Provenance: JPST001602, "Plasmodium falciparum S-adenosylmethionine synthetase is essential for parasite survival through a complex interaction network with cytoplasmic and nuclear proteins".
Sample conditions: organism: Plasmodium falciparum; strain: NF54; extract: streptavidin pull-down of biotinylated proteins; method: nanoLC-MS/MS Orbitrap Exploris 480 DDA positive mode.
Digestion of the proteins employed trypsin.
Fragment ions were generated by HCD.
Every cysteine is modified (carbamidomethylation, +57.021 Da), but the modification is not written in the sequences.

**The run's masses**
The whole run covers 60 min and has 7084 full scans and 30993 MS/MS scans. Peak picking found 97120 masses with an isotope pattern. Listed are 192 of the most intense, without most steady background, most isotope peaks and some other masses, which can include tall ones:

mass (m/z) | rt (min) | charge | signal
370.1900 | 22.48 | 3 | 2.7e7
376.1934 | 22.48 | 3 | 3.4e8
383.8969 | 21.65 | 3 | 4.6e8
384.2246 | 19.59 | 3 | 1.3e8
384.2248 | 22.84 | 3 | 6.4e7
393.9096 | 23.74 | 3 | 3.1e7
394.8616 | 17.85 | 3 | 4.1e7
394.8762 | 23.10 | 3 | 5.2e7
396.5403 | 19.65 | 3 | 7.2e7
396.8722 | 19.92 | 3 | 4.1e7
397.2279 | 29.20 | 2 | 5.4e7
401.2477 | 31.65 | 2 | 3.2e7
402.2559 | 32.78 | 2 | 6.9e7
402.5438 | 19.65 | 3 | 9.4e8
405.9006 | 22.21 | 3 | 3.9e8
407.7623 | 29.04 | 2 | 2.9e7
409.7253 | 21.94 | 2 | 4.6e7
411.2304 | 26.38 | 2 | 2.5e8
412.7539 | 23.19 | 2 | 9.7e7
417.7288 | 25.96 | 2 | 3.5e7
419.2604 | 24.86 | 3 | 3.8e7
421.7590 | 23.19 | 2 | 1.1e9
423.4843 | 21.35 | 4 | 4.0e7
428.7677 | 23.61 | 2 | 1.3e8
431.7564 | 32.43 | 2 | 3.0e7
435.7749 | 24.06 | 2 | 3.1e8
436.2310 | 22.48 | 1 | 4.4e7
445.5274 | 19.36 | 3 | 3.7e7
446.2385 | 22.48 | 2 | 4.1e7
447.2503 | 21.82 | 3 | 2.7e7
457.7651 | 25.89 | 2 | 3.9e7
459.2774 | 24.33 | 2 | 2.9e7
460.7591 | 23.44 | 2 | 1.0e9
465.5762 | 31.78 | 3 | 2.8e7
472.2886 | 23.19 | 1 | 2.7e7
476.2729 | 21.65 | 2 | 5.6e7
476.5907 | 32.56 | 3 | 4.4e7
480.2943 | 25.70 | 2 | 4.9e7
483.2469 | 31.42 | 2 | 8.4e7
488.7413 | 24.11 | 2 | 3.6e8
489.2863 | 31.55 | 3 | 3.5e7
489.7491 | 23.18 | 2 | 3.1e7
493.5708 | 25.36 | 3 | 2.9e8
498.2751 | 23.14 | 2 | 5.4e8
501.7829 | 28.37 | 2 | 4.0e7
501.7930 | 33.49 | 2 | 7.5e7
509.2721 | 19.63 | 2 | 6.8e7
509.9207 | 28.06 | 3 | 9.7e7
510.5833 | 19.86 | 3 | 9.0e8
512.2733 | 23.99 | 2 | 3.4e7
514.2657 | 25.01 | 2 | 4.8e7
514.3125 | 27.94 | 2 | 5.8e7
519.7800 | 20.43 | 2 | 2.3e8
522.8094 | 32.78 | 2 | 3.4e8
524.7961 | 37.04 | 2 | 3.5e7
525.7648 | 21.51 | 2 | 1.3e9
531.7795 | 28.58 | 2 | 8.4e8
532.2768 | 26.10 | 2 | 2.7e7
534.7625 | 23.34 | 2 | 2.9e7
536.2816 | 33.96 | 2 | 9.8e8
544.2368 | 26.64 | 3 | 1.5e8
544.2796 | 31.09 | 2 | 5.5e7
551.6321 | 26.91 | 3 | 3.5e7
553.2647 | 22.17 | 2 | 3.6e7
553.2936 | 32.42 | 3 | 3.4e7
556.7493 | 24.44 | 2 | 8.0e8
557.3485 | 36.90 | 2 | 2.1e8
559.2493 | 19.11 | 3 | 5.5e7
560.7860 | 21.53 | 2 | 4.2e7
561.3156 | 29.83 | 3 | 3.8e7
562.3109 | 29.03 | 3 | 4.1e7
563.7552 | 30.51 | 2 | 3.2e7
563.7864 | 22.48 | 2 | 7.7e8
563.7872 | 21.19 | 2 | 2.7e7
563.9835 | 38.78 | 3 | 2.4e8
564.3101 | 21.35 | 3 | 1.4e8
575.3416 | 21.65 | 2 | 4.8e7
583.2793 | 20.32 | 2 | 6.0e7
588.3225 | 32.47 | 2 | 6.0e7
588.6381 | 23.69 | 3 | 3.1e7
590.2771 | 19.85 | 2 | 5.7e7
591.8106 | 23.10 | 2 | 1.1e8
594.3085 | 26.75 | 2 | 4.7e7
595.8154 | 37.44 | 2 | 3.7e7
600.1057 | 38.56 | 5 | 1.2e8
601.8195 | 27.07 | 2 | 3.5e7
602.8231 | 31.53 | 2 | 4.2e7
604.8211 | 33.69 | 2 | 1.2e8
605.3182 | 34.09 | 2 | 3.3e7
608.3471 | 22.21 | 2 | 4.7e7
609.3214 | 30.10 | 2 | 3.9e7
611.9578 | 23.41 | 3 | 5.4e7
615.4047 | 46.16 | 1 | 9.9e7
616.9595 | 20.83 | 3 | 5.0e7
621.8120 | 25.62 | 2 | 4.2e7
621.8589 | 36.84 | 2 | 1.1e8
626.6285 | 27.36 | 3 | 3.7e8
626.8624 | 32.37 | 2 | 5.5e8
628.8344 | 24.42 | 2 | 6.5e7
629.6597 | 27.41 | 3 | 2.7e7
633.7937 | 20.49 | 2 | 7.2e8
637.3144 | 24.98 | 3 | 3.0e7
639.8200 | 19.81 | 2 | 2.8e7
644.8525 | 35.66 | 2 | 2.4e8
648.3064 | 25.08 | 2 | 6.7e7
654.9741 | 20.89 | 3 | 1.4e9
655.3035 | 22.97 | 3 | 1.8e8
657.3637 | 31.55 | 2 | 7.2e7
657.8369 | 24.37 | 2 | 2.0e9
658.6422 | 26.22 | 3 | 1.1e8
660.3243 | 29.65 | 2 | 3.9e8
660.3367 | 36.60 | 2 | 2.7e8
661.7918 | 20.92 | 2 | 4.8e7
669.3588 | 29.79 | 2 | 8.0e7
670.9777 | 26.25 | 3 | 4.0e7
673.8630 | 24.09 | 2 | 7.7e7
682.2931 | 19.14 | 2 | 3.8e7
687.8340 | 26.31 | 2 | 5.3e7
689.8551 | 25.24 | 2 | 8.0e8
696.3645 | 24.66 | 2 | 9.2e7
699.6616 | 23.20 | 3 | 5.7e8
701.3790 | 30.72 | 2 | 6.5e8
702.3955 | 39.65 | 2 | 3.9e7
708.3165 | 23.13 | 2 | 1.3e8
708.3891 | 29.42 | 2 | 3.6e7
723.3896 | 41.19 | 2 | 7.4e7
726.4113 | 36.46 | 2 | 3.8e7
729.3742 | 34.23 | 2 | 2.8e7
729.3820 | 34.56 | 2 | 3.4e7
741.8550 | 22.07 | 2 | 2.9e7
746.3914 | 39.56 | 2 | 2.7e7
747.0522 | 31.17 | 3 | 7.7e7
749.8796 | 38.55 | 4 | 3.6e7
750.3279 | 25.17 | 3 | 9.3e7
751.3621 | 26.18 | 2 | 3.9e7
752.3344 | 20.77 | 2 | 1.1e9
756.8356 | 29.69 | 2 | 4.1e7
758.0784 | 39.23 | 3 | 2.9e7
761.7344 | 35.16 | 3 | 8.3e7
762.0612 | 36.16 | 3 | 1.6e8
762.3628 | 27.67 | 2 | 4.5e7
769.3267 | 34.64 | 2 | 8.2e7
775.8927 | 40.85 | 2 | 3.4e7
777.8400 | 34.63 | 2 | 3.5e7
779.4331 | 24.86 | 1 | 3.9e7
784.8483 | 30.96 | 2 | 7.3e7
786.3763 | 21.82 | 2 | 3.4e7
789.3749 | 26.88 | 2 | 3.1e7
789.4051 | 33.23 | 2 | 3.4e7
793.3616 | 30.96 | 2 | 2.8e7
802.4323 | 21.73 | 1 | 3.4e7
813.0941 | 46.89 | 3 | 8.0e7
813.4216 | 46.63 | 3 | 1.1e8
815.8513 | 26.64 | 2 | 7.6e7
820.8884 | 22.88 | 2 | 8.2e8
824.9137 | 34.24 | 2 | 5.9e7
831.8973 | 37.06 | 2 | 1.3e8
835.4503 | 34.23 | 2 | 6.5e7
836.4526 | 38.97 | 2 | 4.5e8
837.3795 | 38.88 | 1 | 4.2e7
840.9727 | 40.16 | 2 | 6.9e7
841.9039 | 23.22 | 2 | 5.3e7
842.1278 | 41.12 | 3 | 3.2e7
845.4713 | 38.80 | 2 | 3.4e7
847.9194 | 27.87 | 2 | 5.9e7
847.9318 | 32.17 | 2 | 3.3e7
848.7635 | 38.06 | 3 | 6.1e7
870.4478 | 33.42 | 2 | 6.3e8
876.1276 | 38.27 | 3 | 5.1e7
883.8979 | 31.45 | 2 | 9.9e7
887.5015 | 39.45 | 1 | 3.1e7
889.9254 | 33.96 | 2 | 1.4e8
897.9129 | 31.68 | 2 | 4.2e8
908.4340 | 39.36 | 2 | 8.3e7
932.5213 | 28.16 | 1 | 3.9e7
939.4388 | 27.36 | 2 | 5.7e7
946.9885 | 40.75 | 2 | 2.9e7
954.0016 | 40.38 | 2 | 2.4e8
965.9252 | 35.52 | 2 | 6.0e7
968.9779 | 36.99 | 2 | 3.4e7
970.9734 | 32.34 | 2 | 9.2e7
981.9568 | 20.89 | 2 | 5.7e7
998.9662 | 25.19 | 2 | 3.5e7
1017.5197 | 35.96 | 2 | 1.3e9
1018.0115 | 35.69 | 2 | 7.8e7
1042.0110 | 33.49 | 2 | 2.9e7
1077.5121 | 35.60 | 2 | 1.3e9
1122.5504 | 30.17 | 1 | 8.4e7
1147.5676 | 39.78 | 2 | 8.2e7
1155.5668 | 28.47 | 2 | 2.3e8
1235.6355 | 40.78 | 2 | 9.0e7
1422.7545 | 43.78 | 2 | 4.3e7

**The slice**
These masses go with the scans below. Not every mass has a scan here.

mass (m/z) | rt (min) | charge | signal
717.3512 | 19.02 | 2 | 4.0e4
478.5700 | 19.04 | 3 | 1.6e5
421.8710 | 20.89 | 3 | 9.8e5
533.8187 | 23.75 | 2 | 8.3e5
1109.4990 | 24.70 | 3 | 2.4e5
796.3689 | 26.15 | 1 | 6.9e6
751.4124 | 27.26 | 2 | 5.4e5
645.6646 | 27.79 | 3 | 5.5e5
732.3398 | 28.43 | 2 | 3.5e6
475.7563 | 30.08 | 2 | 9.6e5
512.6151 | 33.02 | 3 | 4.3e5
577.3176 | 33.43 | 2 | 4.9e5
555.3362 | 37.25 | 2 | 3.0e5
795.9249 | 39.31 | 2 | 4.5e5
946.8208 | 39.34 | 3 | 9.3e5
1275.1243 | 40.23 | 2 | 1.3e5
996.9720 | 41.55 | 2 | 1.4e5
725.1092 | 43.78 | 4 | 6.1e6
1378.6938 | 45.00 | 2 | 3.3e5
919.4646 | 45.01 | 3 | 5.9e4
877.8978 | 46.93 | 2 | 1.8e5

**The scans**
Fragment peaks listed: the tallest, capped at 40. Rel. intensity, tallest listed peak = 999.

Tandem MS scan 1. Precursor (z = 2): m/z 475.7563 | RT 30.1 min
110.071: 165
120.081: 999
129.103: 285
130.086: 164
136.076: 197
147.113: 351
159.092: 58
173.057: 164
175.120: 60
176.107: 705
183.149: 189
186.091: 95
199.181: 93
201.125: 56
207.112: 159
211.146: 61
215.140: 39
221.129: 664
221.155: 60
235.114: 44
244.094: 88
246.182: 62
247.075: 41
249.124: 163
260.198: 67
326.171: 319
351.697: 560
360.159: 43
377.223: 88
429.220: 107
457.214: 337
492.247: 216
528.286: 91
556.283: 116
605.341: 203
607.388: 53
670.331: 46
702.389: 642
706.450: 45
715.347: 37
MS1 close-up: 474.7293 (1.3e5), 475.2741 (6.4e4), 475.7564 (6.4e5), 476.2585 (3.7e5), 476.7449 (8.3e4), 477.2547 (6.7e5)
Sequences that fit:
1. FTPIDMVK [0.99]
Assigned peaks:
110.071: 165 unknown
120.081: 999 imm. F
129.103: 285 y1-H2O
130.086: 164 y1-NH3
136.076: 197 unknown
147.113: 351 y1
159.092: 58 unknown
173.057: 164 unknown
175.120: 60 unknown
176.107: 705 unknown
183.149: 189 PI-CO internal
186.091: 95 unknown
199.181: 93 unknown
201.125: 56 unknown
207.112: 159 unknown
211.146: 61 PI internal
215.140: 39 unknown
221.129: 664 a2
221.155: 60 unknown
235.114: 44 unknown
244.094: 88 unknown
246.182: 62 y2
247.075: 41 DM internal
249.124: 163 b2
260.198: 67 unknown
326.171: 319 PID internal
351.697: 560 y6^2
360.159: 43 IDM internal
377.223: 88 y3
429.220: 107 unknown
457.214: 337 PIDM internal
492.247: 216 y4
528.286: 91 unknown
556.283: 116 b5-H2O
605.341: 203 unknown
607.388: 53 unknown
670.331: 46 unknown
702.389: 642 y6
706.450: 45 unknown
715.347: 37 unknown

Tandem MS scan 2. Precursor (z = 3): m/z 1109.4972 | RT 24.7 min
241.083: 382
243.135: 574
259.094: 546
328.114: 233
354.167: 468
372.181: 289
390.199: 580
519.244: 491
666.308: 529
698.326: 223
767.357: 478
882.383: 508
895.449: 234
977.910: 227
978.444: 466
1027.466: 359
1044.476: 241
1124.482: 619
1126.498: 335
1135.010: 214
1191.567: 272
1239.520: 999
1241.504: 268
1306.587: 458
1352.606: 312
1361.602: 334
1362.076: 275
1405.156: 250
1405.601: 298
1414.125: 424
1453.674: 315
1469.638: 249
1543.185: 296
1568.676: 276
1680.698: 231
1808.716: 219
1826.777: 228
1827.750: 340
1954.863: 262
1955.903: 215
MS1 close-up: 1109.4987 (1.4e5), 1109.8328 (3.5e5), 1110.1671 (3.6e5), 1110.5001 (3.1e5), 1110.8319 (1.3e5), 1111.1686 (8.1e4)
Sequences that fit:
1. EIEESQNDITNVKEEDTIDNQDTFENEK [0.99]
Assigned peaks:
241.083: 382 EE-H2O internal
243.135: 574 b2
259.094: 546 EE internal
328.114: 233 unknown
354.167: 468 b3-H2O
372.181: 289 b3
390.199: 580 y3
519.244: 491 y4
666.308: 529 y5
698.326: 223 unknown
767.357: 478 y6
882.383: 508 y7
895.449: 234 unknown
977.910: 227 unknown
978.444: 466 unknown
1027.466: 359 y17^2
1044.476: 241 b18^2
1124.482: 619 y9
1126.498: 335 y19-NH3^2
1135.010: 214 y19^2
1191.567: 272 y20^2
1239.520: 999 y10
1241.504: 268 unknown
1306.587: 458 unknown
1352.606: 312 y11
1361.602: 334 y23-NH3^2
1362.076: 275 unknown
1405.156: 250 unknown
1405.601: 298 unknown
1414.125: 424 unknown
1453.674: 315 unknown
1469.638: 249 y25-NH3^2
1543.185: 296 unknown
1568.676: 276 y13
1680.698: 231 y14-NH3
1808.716: 219 y15-H2O
1826.777: 228 y15
1827.750: 340 unknown
1954.863: 262 y16
1955.903: 215 unknown

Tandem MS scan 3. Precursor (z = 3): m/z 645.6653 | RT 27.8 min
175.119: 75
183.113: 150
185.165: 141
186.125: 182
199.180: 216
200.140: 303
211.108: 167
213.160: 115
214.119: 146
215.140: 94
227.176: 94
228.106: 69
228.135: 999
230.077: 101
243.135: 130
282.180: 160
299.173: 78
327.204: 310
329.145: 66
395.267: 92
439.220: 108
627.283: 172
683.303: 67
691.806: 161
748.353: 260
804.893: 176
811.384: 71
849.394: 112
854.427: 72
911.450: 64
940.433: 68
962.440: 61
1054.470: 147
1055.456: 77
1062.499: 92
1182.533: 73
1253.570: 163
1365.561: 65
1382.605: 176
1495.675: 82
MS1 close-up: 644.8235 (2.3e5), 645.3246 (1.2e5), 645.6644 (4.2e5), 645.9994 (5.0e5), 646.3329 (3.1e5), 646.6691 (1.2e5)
Sequences that fit:
1. INVLIEAQNEEKDYEK [0.99]
Assigned peaks:
175.119: 75 unknown
183.113: 150 unknown
185.165: 141 VL-CO internal
186.125: 182 NV-CO internal
199.180: 216 LI-CO internal
200.140: 303 a2
211.108: 167 b2-NH3
213.160: 115 VL internal
214.119: 146 NV internal
215.140: 94 IE-CO internal
227.176: 94 LI internal
228.106: 69 unknown
228.135: 999 b2
230.077: 101 unknown
243.135: 130 IE internal
282.180: 160 unknown
299.173: 78 unknown
327.204: 310 b3
329.145: 66 EAQ internal
395.267: 92 unknown
439.220: 108 y3
627.283: 172 y10^2
683.303: 67 y11-NH3^2
691.806: 161 y11^2
748.353: 260 y12^2
804.893: 176 y13^2
811.384: 71 y6
849.394: 112 unknown
854.427: 72 y14^2
911.450: 64 y15^2
940.433: 68 y7
962.440: 61 unknown
1054.470: 147 y8
1055.456: 77 unknown
1062.499: 92 unknown
1182.533: 73 y9
1253.570: 163 y10
1365.561: 65 y11-NH3
1382.605: 176 y11
1495.675: 82 y12

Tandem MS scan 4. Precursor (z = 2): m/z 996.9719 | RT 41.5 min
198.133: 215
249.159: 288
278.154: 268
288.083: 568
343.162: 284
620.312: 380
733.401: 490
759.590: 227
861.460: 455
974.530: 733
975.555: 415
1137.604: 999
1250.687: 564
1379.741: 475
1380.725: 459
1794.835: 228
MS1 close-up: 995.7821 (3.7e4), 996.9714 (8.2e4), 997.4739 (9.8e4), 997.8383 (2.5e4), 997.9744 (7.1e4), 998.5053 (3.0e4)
Sequences that fit:
1. GDDYYELYIQLNEVMK [0.99]
Assigned peaks:
198.133: 215 unknown
249.159: 288 unknown
278.154: 268 y2
288.083: 568 b3
343.162: 284 NEV internal
620.312: 380 y5
733.401: 490 y6
759.590: 227 unknown
861.460: 455 y7
974.530: 733 y8
975.555: 415 unknown
1137.604: 999 y9
1250.687: 564 y10
1379.741: 475 y11
1380.725: 459 unknown
1794.835: 228 unknown

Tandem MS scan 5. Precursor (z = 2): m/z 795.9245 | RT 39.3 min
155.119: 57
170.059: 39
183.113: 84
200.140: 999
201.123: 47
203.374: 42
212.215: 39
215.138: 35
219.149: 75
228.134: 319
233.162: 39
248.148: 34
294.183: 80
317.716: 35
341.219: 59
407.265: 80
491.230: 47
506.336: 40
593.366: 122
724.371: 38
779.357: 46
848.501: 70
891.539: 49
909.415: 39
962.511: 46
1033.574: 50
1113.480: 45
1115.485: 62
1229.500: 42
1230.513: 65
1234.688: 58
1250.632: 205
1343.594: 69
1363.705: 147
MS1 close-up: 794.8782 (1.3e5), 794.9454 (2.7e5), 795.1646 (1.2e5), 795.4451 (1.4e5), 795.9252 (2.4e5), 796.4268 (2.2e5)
Sequences that fit:
1. NIIDDEANISVLFK [0.99]
Assigned peaks:
155.119: 57 unknown
170.059: 39 unknown
183.113: 84 IS-H2O internal
200.140: 999 a2
201.123: 47 IS internal
203.374: 42 unknown
212.215: 39 unknown
215.138: 35 unknown
219.149: 75 unknown
228.134: 319 b2
233.162: 39 unknown
248.148: 34 unknown
294.183: 80 y2
317.716: 35 unknown
341.219: 59 b3
407.265: 80 y3
491.230: 47 unknown
506.336: 40 y4
593.366: 122 y5
724.371: 38 unknown
779.357: 46 unknown
848.501: 70 unknown
891.539: 49 y8
909.415: 39 unknown
962.511: 46 unknown
1033.574: 50 unknown
1113.480: 45 unknown
1115.485: 62 unknown
1229.500: 42 unknown
1230.513: 65 unknown
1234.688: 58 unknown
1250.632: 205 y11
1343.594: 69 unknown
1363.705: 147 y12

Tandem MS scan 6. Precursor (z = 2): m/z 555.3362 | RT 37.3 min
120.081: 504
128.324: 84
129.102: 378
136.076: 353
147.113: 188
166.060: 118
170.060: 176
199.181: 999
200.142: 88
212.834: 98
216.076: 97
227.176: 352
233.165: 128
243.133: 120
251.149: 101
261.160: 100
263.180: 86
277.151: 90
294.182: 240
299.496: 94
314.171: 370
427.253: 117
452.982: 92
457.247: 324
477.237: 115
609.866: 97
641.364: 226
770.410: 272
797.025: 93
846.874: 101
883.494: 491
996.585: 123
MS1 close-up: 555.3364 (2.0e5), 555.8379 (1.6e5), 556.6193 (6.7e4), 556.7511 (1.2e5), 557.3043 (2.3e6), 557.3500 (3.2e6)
Sequences that fit:
1. ILIEAIYFK [0.99]
Assigned peaks:
120.081: 504 imm. F
128.324: 84 unknown
129.102: 378 y1-H2O
136.076: 353 imm. Y
147.113: 188 y1
166.060: 118 unknown
170.060: 176 unknown
199.181: 999 a2
200.142: 88 unknown
212.834: 98 unknown
216.076: 97 unknown
227.176: 352 b2
233.165: 128 unknown
243.133: 120 IE internal
251.149: 101 unknown
261.160: 100 unknown
263.180: 86 unknown
277.151: 90 y2-NH3
294.182: 240 y2
299.496: 94 unknown
314.171: 370 IEA internal
427.253: 117 LIEA internal
452.982: 92 unknown
457.247: 324 y3
477.237: 115 EAIY internal
609.866: 97 unknown
641.364: 226 y5
770.410: 272 y6
797.025: 93 unknown
846.874: 101 unknown
883.494: 491 y7
996.585: 123 y8

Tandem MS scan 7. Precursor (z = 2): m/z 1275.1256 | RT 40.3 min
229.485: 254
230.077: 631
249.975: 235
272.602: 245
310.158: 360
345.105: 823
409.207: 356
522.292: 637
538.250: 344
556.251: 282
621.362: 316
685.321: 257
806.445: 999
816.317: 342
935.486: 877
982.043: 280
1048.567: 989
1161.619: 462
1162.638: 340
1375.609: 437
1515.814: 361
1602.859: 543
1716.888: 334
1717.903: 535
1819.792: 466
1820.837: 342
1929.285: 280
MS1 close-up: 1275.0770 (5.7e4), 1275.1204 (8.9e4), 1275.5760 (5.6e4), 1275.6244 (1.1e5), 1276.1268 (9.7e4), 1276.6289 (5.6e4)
Sequences that fit:
1. NDDINNFNSK[+226.0776]IIEGQVLFDK [0.90]
Assigned peaks:
229.485: 254 unknown
230.077: 631 b2
249.975: 235 unknown
272.602: 245 unknown
310.158: 360 unknown
345.105: 823 b3
409.207: 356 y3
522.292: 637 y4
538.250: 344 unknown
556.251: 282 NSK[+226.0776] internal
621.362: 316 y5
685.321: 257 unknown
806.445: 999 y7
816.317: 342 b7-NH3
935.486: 877 y8
982.043: 280 unknown
1048.567: 989 y9
1161.619: 462 unknown
1162.638: 340 unknown
1375.609: 437 unknown
1515.814: 361 y11
1602.859: 543 y12
1716.888: 334 y13
1717.903: 535 y13 iso1
1819.792: 466 unknown
1820.837: 342 unknown
1929.285: 280 unknown

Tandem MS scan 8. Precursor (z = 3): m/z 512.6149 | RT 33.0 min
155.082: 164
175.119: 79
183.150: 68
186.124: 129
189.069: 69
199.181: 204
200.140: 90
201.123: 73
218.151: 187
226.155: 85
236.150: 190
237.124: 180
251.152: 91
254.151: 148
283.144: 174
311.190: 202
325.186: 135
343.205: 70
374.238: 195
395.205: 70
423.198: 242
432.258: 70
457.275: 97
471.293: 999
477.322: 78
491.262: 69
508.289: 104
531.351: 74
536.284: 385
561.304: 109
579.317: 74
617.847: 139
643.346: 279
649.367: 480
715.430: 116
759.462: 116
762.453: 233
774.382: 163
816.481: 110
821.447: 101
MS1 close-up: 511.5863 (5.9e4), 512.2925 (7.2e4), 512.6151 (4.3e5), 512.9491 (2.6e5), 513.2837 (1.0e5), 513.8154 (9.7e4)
Sequences that fit:
1. GDIHILLMGDPGVAK [0.99]
Assigned peaks:
155.082: 164 PG internal
175.119: 79 unknown
183.150: 68 unknown
186.124: 129 unknown
189.069: 69 MG internal
199.181: 204 unknown
200.140: 90 y2-H2O
201.123: 73 y2-NH3
218.151: 187 y2
226.155: 85 unknown
236.150: 190 y5^2
237.124: 180 unknown
251.152: 91 IH internal
254.151: 148 PGV internal
283.144: 174 unknown
311.190: 202 unknown
325.186: 135 b6^2
343.205: 70 unknown
374.238: 195 y4
395.205: 70 a4
423.198: 242 b4
432.258: 70 unknown
457.275: 97 unknown
471.293: 999 y5
477.322: 78 IHIL internal
491.262: 69 unknown
508.289: 104 a5
531.351: 74 unknown
536.284: 385 b5
561.304: 109 unknown
579.317: 74 unknown
617.847: 139 unknown
643.346: 279 y7
649.367: 480 b6
715.430: 116 unknown
759.462: 116 unknown
762.453: 233 b7
774.382: 163 y8
816.481: 110 unknown
821.447: 101 unknown

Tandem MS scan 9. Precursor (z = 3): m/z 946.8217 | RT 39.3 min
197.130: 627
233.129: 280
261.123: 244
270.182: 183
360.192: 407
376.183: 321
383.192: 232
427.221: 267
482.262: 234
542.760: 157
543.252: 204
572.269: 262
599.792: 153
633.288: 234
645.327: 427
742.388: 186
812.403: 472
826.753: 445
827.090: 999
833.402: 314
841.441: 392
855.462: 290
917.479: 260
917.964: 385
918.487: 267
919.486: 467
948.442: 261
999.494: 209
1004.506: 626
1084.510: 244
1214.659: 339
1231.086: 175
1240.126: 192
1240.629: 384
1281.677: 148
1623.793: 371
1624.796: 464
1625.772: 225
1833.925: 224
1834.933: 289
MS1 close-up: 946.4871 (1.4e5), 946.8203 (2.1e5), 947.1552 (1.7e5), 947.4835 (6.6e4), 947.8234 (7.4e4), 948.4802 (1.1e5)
Sequences that fit: unidentified

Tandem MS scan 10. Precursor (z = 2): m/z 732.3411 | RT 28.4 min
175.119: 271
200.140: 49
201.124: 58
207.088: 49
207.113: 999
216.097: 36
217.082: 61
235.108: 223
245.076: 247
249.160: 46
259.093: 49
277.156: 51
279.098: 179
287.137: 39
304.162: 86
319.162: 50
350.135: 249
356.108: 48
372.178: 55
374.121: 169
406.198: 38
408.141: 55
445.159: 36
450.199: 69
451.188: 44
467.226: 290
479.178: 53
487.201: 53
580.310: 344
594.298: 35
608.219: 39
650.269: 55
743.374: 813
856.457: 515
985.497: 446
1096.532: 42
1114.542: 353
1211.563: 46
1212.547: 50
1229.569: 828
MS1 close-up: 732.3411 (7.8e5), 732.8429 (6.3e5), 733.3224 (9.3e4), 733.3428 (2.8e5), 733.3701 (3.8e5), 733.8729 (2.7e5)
Sequences that fit:
1. AYDEELYIYER [0.99]
Assigned peaks:
175.119: 271 y1
200.140: 49 unknown
201.124: 58 unknown
207.088: 49 unknown
207.113: 999 a2
216.097: 36 unknown
217.082: 61 DE-CO internal
235.108: 223 b2
245.076: 247 DE internal
249.160: 46 LY-CO internal
259.093: 49 EE internal
277.156: 51 LY internal
279.098: 179 YD internal
287.137: 39 y2-NH3
304.162: 86 y2
319.162: 50 unknown
350.135: 249 b3
356.108: 48 DEE-H2O internal
372.178: 55 EEL internal
374.121: 169 DEE internal
406.198: 38 ELY internal
408.141: 55 YDE internal
445.159: 36 unknown
450.199: 69 y3-NH3
451.188: 44 unknown
467.226: 290 y3
479.178: 53 b4
487.201: 53 DEEL internal
580.310: 344 y4
594.298: 35 unknown
608.219: 39 b5
650.269: 55 unknown
743.374: 813 y5
856.457: 515 y6
985.497: 446 y7
1096.532: 42 y8-H2O
1114.542: 353 y8
1211.563: 46 y9-H2O
1212.547: 50 y9-NH3
1229.569: 828 y9

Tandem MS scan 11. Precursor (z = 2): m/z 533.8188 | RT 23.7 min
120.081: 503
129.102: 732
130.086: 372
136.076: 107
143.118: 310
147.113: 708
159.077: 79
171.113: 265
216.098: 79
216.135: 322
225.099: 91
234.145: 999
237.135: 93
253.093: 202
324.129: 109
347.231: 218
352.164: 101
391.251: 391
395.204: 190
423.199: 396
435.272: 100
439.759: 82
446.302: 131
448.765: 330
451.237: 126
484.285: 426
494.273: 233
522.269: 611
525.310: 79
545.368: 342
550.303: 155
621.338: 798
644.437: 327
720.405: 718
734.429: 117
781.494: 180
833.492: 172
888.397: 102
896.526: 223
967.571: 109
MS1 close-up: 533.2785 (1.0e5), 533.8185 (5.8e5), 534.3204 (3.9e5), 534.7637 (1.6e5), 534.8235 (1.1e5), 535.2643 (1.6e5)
Sequences that fit:
1. VADHVVVISK [0.99]
Assigned peaks:
120.081: 503 unknown
129.102: 732 y1-H2O
130.086: 372 y1-NH3
136.076: 107 unknown
143.118: 310 a2
147.113: 708 y1
159.077: 79 unknown
171.113: 265 b2
216.098: 79 unknown
216.135: 322 y2-H2O
225.099: 91 DH-CO internal
234.145: 999 y2
237.135: 93 HV internal
253.093: 202 DH internal
324.129: 109 ADH internal
347.231: 218 y3
352.164: 101 DHV internal
391.251: 391 y7^2
395.204: 190 a4
423.199: 396 b4
435.272: 100 HVVV internal
439.759: 82 y8-H2O^2
446.302: 131 y4
448.765: 330 y8^2
451.237: 126 unknown
484.285: 426 y9^2
494.273: 233 a5
522.269: 611 b5
525.310: 79 p-NH3^2
545.368: 342 y5
550.303: 155 unknown
621.338: 798 b6
644.437: 327 y6
720.405: 718 b7
734.429: 117 unknown
781.494: 180 y7
833.492: 172 b8
888.397: 102 unknown
896.526: 223 y8
967.571: 109 y9

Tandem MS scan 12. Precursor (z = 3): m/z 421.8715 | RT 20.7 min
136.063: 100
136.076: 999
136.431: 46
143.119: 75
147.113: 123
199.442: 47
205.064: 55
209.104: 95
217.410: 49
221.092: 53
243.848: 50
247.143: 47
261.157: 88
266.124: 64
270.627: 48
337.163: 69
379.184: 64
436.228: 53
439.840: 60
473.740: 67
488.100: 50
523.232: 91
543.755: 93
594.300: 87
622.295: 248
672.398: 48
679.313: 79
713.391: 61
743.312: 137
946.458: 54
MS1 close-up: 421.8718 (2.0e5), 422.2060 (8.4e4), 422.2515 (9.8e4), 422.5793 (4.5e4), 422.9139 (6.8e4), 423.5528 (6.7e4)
Sequences that fit: none found

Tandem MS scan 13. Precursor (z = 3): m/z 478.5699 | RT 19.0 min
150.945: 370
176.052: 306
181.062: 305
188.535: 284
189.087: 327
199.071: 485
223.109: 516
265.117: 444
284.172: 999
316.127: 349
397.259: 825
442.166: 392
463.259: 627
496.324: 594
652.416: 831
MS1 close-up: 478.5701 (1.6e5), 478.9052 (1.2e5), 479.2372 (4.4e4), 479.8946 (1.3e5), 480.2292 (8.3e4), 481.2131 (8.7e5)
Sequences that fit:
1. ESYEGSEGVVIHK [0.90]
Assigned peaks:
150.945: 370 unknown
176.052: 306 unknown
181.062: 305 unknown
188.535: 284 unknown
189.087: 327 a2
199.071: 485 b2-H2O
223.109: 516 unknown
265.117: 444 unknown
284.172: 999 y2
316.127: 349 unknown
397.259: 825 y3
442.166: 392 unknown
463.259: 627 y9^2
496.324: 594 y4
652.416: 831 y6

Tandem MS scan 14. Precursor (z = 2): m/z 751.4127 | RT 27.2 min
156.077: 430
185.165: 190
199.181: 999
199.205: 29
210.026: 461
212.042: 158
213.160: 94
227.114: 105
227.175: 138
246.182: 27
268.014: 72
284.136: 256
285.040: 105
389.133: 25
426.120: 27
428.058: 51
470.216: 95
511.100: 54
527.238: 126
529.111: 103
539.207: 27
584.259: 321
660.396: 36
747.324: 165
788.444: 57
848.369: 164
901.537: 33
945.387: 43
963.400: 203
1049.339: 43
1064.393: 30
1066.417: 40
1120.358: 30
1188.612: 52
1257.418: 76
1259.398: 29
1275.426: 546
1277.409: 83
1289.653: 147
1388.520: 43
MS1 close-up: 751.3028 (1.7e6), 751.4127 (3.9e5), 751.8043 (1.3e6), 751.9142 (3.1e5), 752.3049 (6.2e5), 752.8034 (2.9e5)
Sequences that fit:
1. IVTGDDLQTDVVVK [0.90]
Assigned peaks:
156.077: 430 unknown
185.165: 190 a2
199.181: 999 unknown
199.205: 29 unknown
210.026: 461 unknown
212.042: 158 unknown
213.160: 94 b2
227.114: 105 unknown
227.175: 138 unknown
246.182: 27 y2
268.014: 72 unknown
284.136: 256 unknown
285.040: 105 unknown
389.133: 25 unknown
426.120: 27 unknown
428.058: 51 unknown
470.216: 95 unknown
511.100: 54 unknown
527.238: 126 unknown
529.111: 103 unknown
539.207: 27 unknown
584.259: 321 unknown
660.396: 36 y6
747.324: 165 unknown
788.444: 57 y7
848.369: 164 unknown
901.537: 33 y8
945.387: 43 unknown
963.400: 203 unknown
1049.339: 43 unknown
1064.393: 30 unknown
1066.417: 40 unknown
1120.358: 30 unknown
1188.612: 52 y11
1257.418: 76 unknown
1259.398: 29 unknown
1275.426: 546 unknown
1277.409: 83 unknown
1289.653: 147 y12
1388.520: 43 unknown

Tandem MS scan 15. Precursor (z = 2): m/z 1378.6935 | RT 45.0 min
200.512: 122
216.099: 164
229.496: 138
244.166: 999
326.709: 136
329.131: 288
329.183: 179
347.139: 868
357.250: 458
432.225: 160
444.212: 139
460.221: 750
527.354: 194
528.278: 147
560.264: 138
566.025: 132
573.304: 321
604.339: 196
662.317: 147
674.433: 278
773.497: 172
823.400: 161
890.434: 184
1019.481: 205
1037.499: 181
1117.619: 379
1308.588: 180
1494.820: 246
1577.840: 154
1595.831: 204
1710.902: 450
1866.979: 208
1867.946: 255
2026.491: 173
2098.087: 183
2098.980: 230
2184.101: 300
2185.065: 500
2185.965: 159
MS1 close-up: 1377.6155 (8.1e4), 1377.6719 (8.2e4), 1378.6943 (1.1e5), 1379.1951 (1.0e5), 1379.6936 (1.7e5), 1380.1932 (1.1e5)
Sequences that fit:
1. MSQLLSDDGVDTTYISDAAVFAVIPK [0.90]
Assigned peaks:
200.512: 122 unknown
216.099: 164 SQ internal
229.496: 138 unknown
244.166: 999 y2
326.709: 136 unknown
329.131: 288 b3-H2O
329.183: 179 SQL internal
347.139: 868 b3
357.250: 458 y3
432.225: 160 a4
444.212: 139 unknown
460.221: 750 b4
527.354: 194 y5
528.278: 147 unknown
560.264: 138 unknown
566.025: 132 unknown
573.304: 321 b5
604.339: 196 unknown
662.317: 147 unknown
674.433: 278 y6
773.497: 172 y7
823.400: 161 unknown
890.434: 184 unknown
1019.481: 205 unknown
1037.499: 181 unknown
1117.619: 379 y11
1308.588: 180 unknown
1494.820: 246 y14
1577.840: 154 y15-H2O
1595.831: 204 unknown
1710.902: 450 y16
1866.979: 208 y18
1867.946: 255 unknown
2026.491: 173 unknown
2098.087: 183 unknown
2098.980: 230 unknown
2184.101: 300 y21
2185.065: 500 unknown
2185.965: 159 unknown

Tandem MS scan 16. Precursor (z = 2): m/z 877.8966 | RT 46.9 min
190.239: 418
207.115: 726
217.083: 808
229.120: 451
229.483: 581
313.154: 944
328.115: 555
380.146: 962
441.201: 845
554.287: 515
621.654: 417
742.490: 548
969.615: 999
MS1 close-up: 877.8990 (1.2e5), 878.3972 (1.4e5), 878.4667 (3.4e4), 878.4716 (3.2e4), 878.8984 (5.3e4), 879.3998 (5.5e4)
Sequences that fit:
1. SEYYGTPDDLITSFF [0.60]
2. another sequence or form [0.40]
Assigned peaks:
190.239: 418 unknown
207.115: 726 unknown
217.083: 808 b2
229.120: 451 unknown
229.483: 581 unknown
313.154: 944 y2
328.115: 555 PDD internal
380.146: 962 b3
441.201: 845 PDDL internal
554.287: 515 unknown
621.654: 417 unknown
742.490: 548 unknown
969.615: 999 unknown

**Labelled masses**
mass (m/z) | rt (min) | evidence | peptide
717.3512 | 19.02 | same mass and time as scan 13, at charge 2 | ESYEGSEGVVIHK
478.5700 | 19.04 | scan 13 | ESYEGSEGVVIHK
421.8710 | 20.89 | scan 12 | unlabelled
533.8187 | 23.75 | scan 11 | VADHVVVISK
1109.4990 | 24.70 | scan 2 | EIEESQNDITNVKEEDTIDNQDTFENEK
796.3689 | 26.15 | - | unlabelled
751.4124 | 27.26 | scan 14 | IVTGDDLQTDVVVK
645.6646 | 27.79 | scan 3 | INVLIEAQNEEKDYEK
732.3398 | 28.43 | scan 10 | AYDEELYIYER
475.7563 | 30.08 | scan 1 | FTPIDMVK
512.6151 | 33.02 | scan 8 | GDIHILLMGDPGVAK
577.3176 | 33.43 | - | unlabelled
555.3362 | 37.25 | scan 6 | ILIEAIYFK
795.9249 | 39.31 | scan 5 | NIIDDEANISVLFK
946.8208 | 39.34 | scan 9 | unlabelled
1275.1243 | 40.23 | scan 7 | NDDINNFNSK[+226.0776]IIEGQVLFDK
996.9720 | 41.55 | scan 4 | GDDYYELYIQLNEVMK
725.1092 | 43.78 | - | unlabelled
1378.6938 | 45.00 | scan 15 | MSQLLSDDGVDTTYISDAAVFAVIPK
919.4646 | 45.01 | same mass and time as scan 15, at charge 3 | MSQLLSDDGVDTTYISDAAVFAVIPK
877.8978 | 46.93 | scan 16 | SEYYGTPDDLITSFF (uncertain)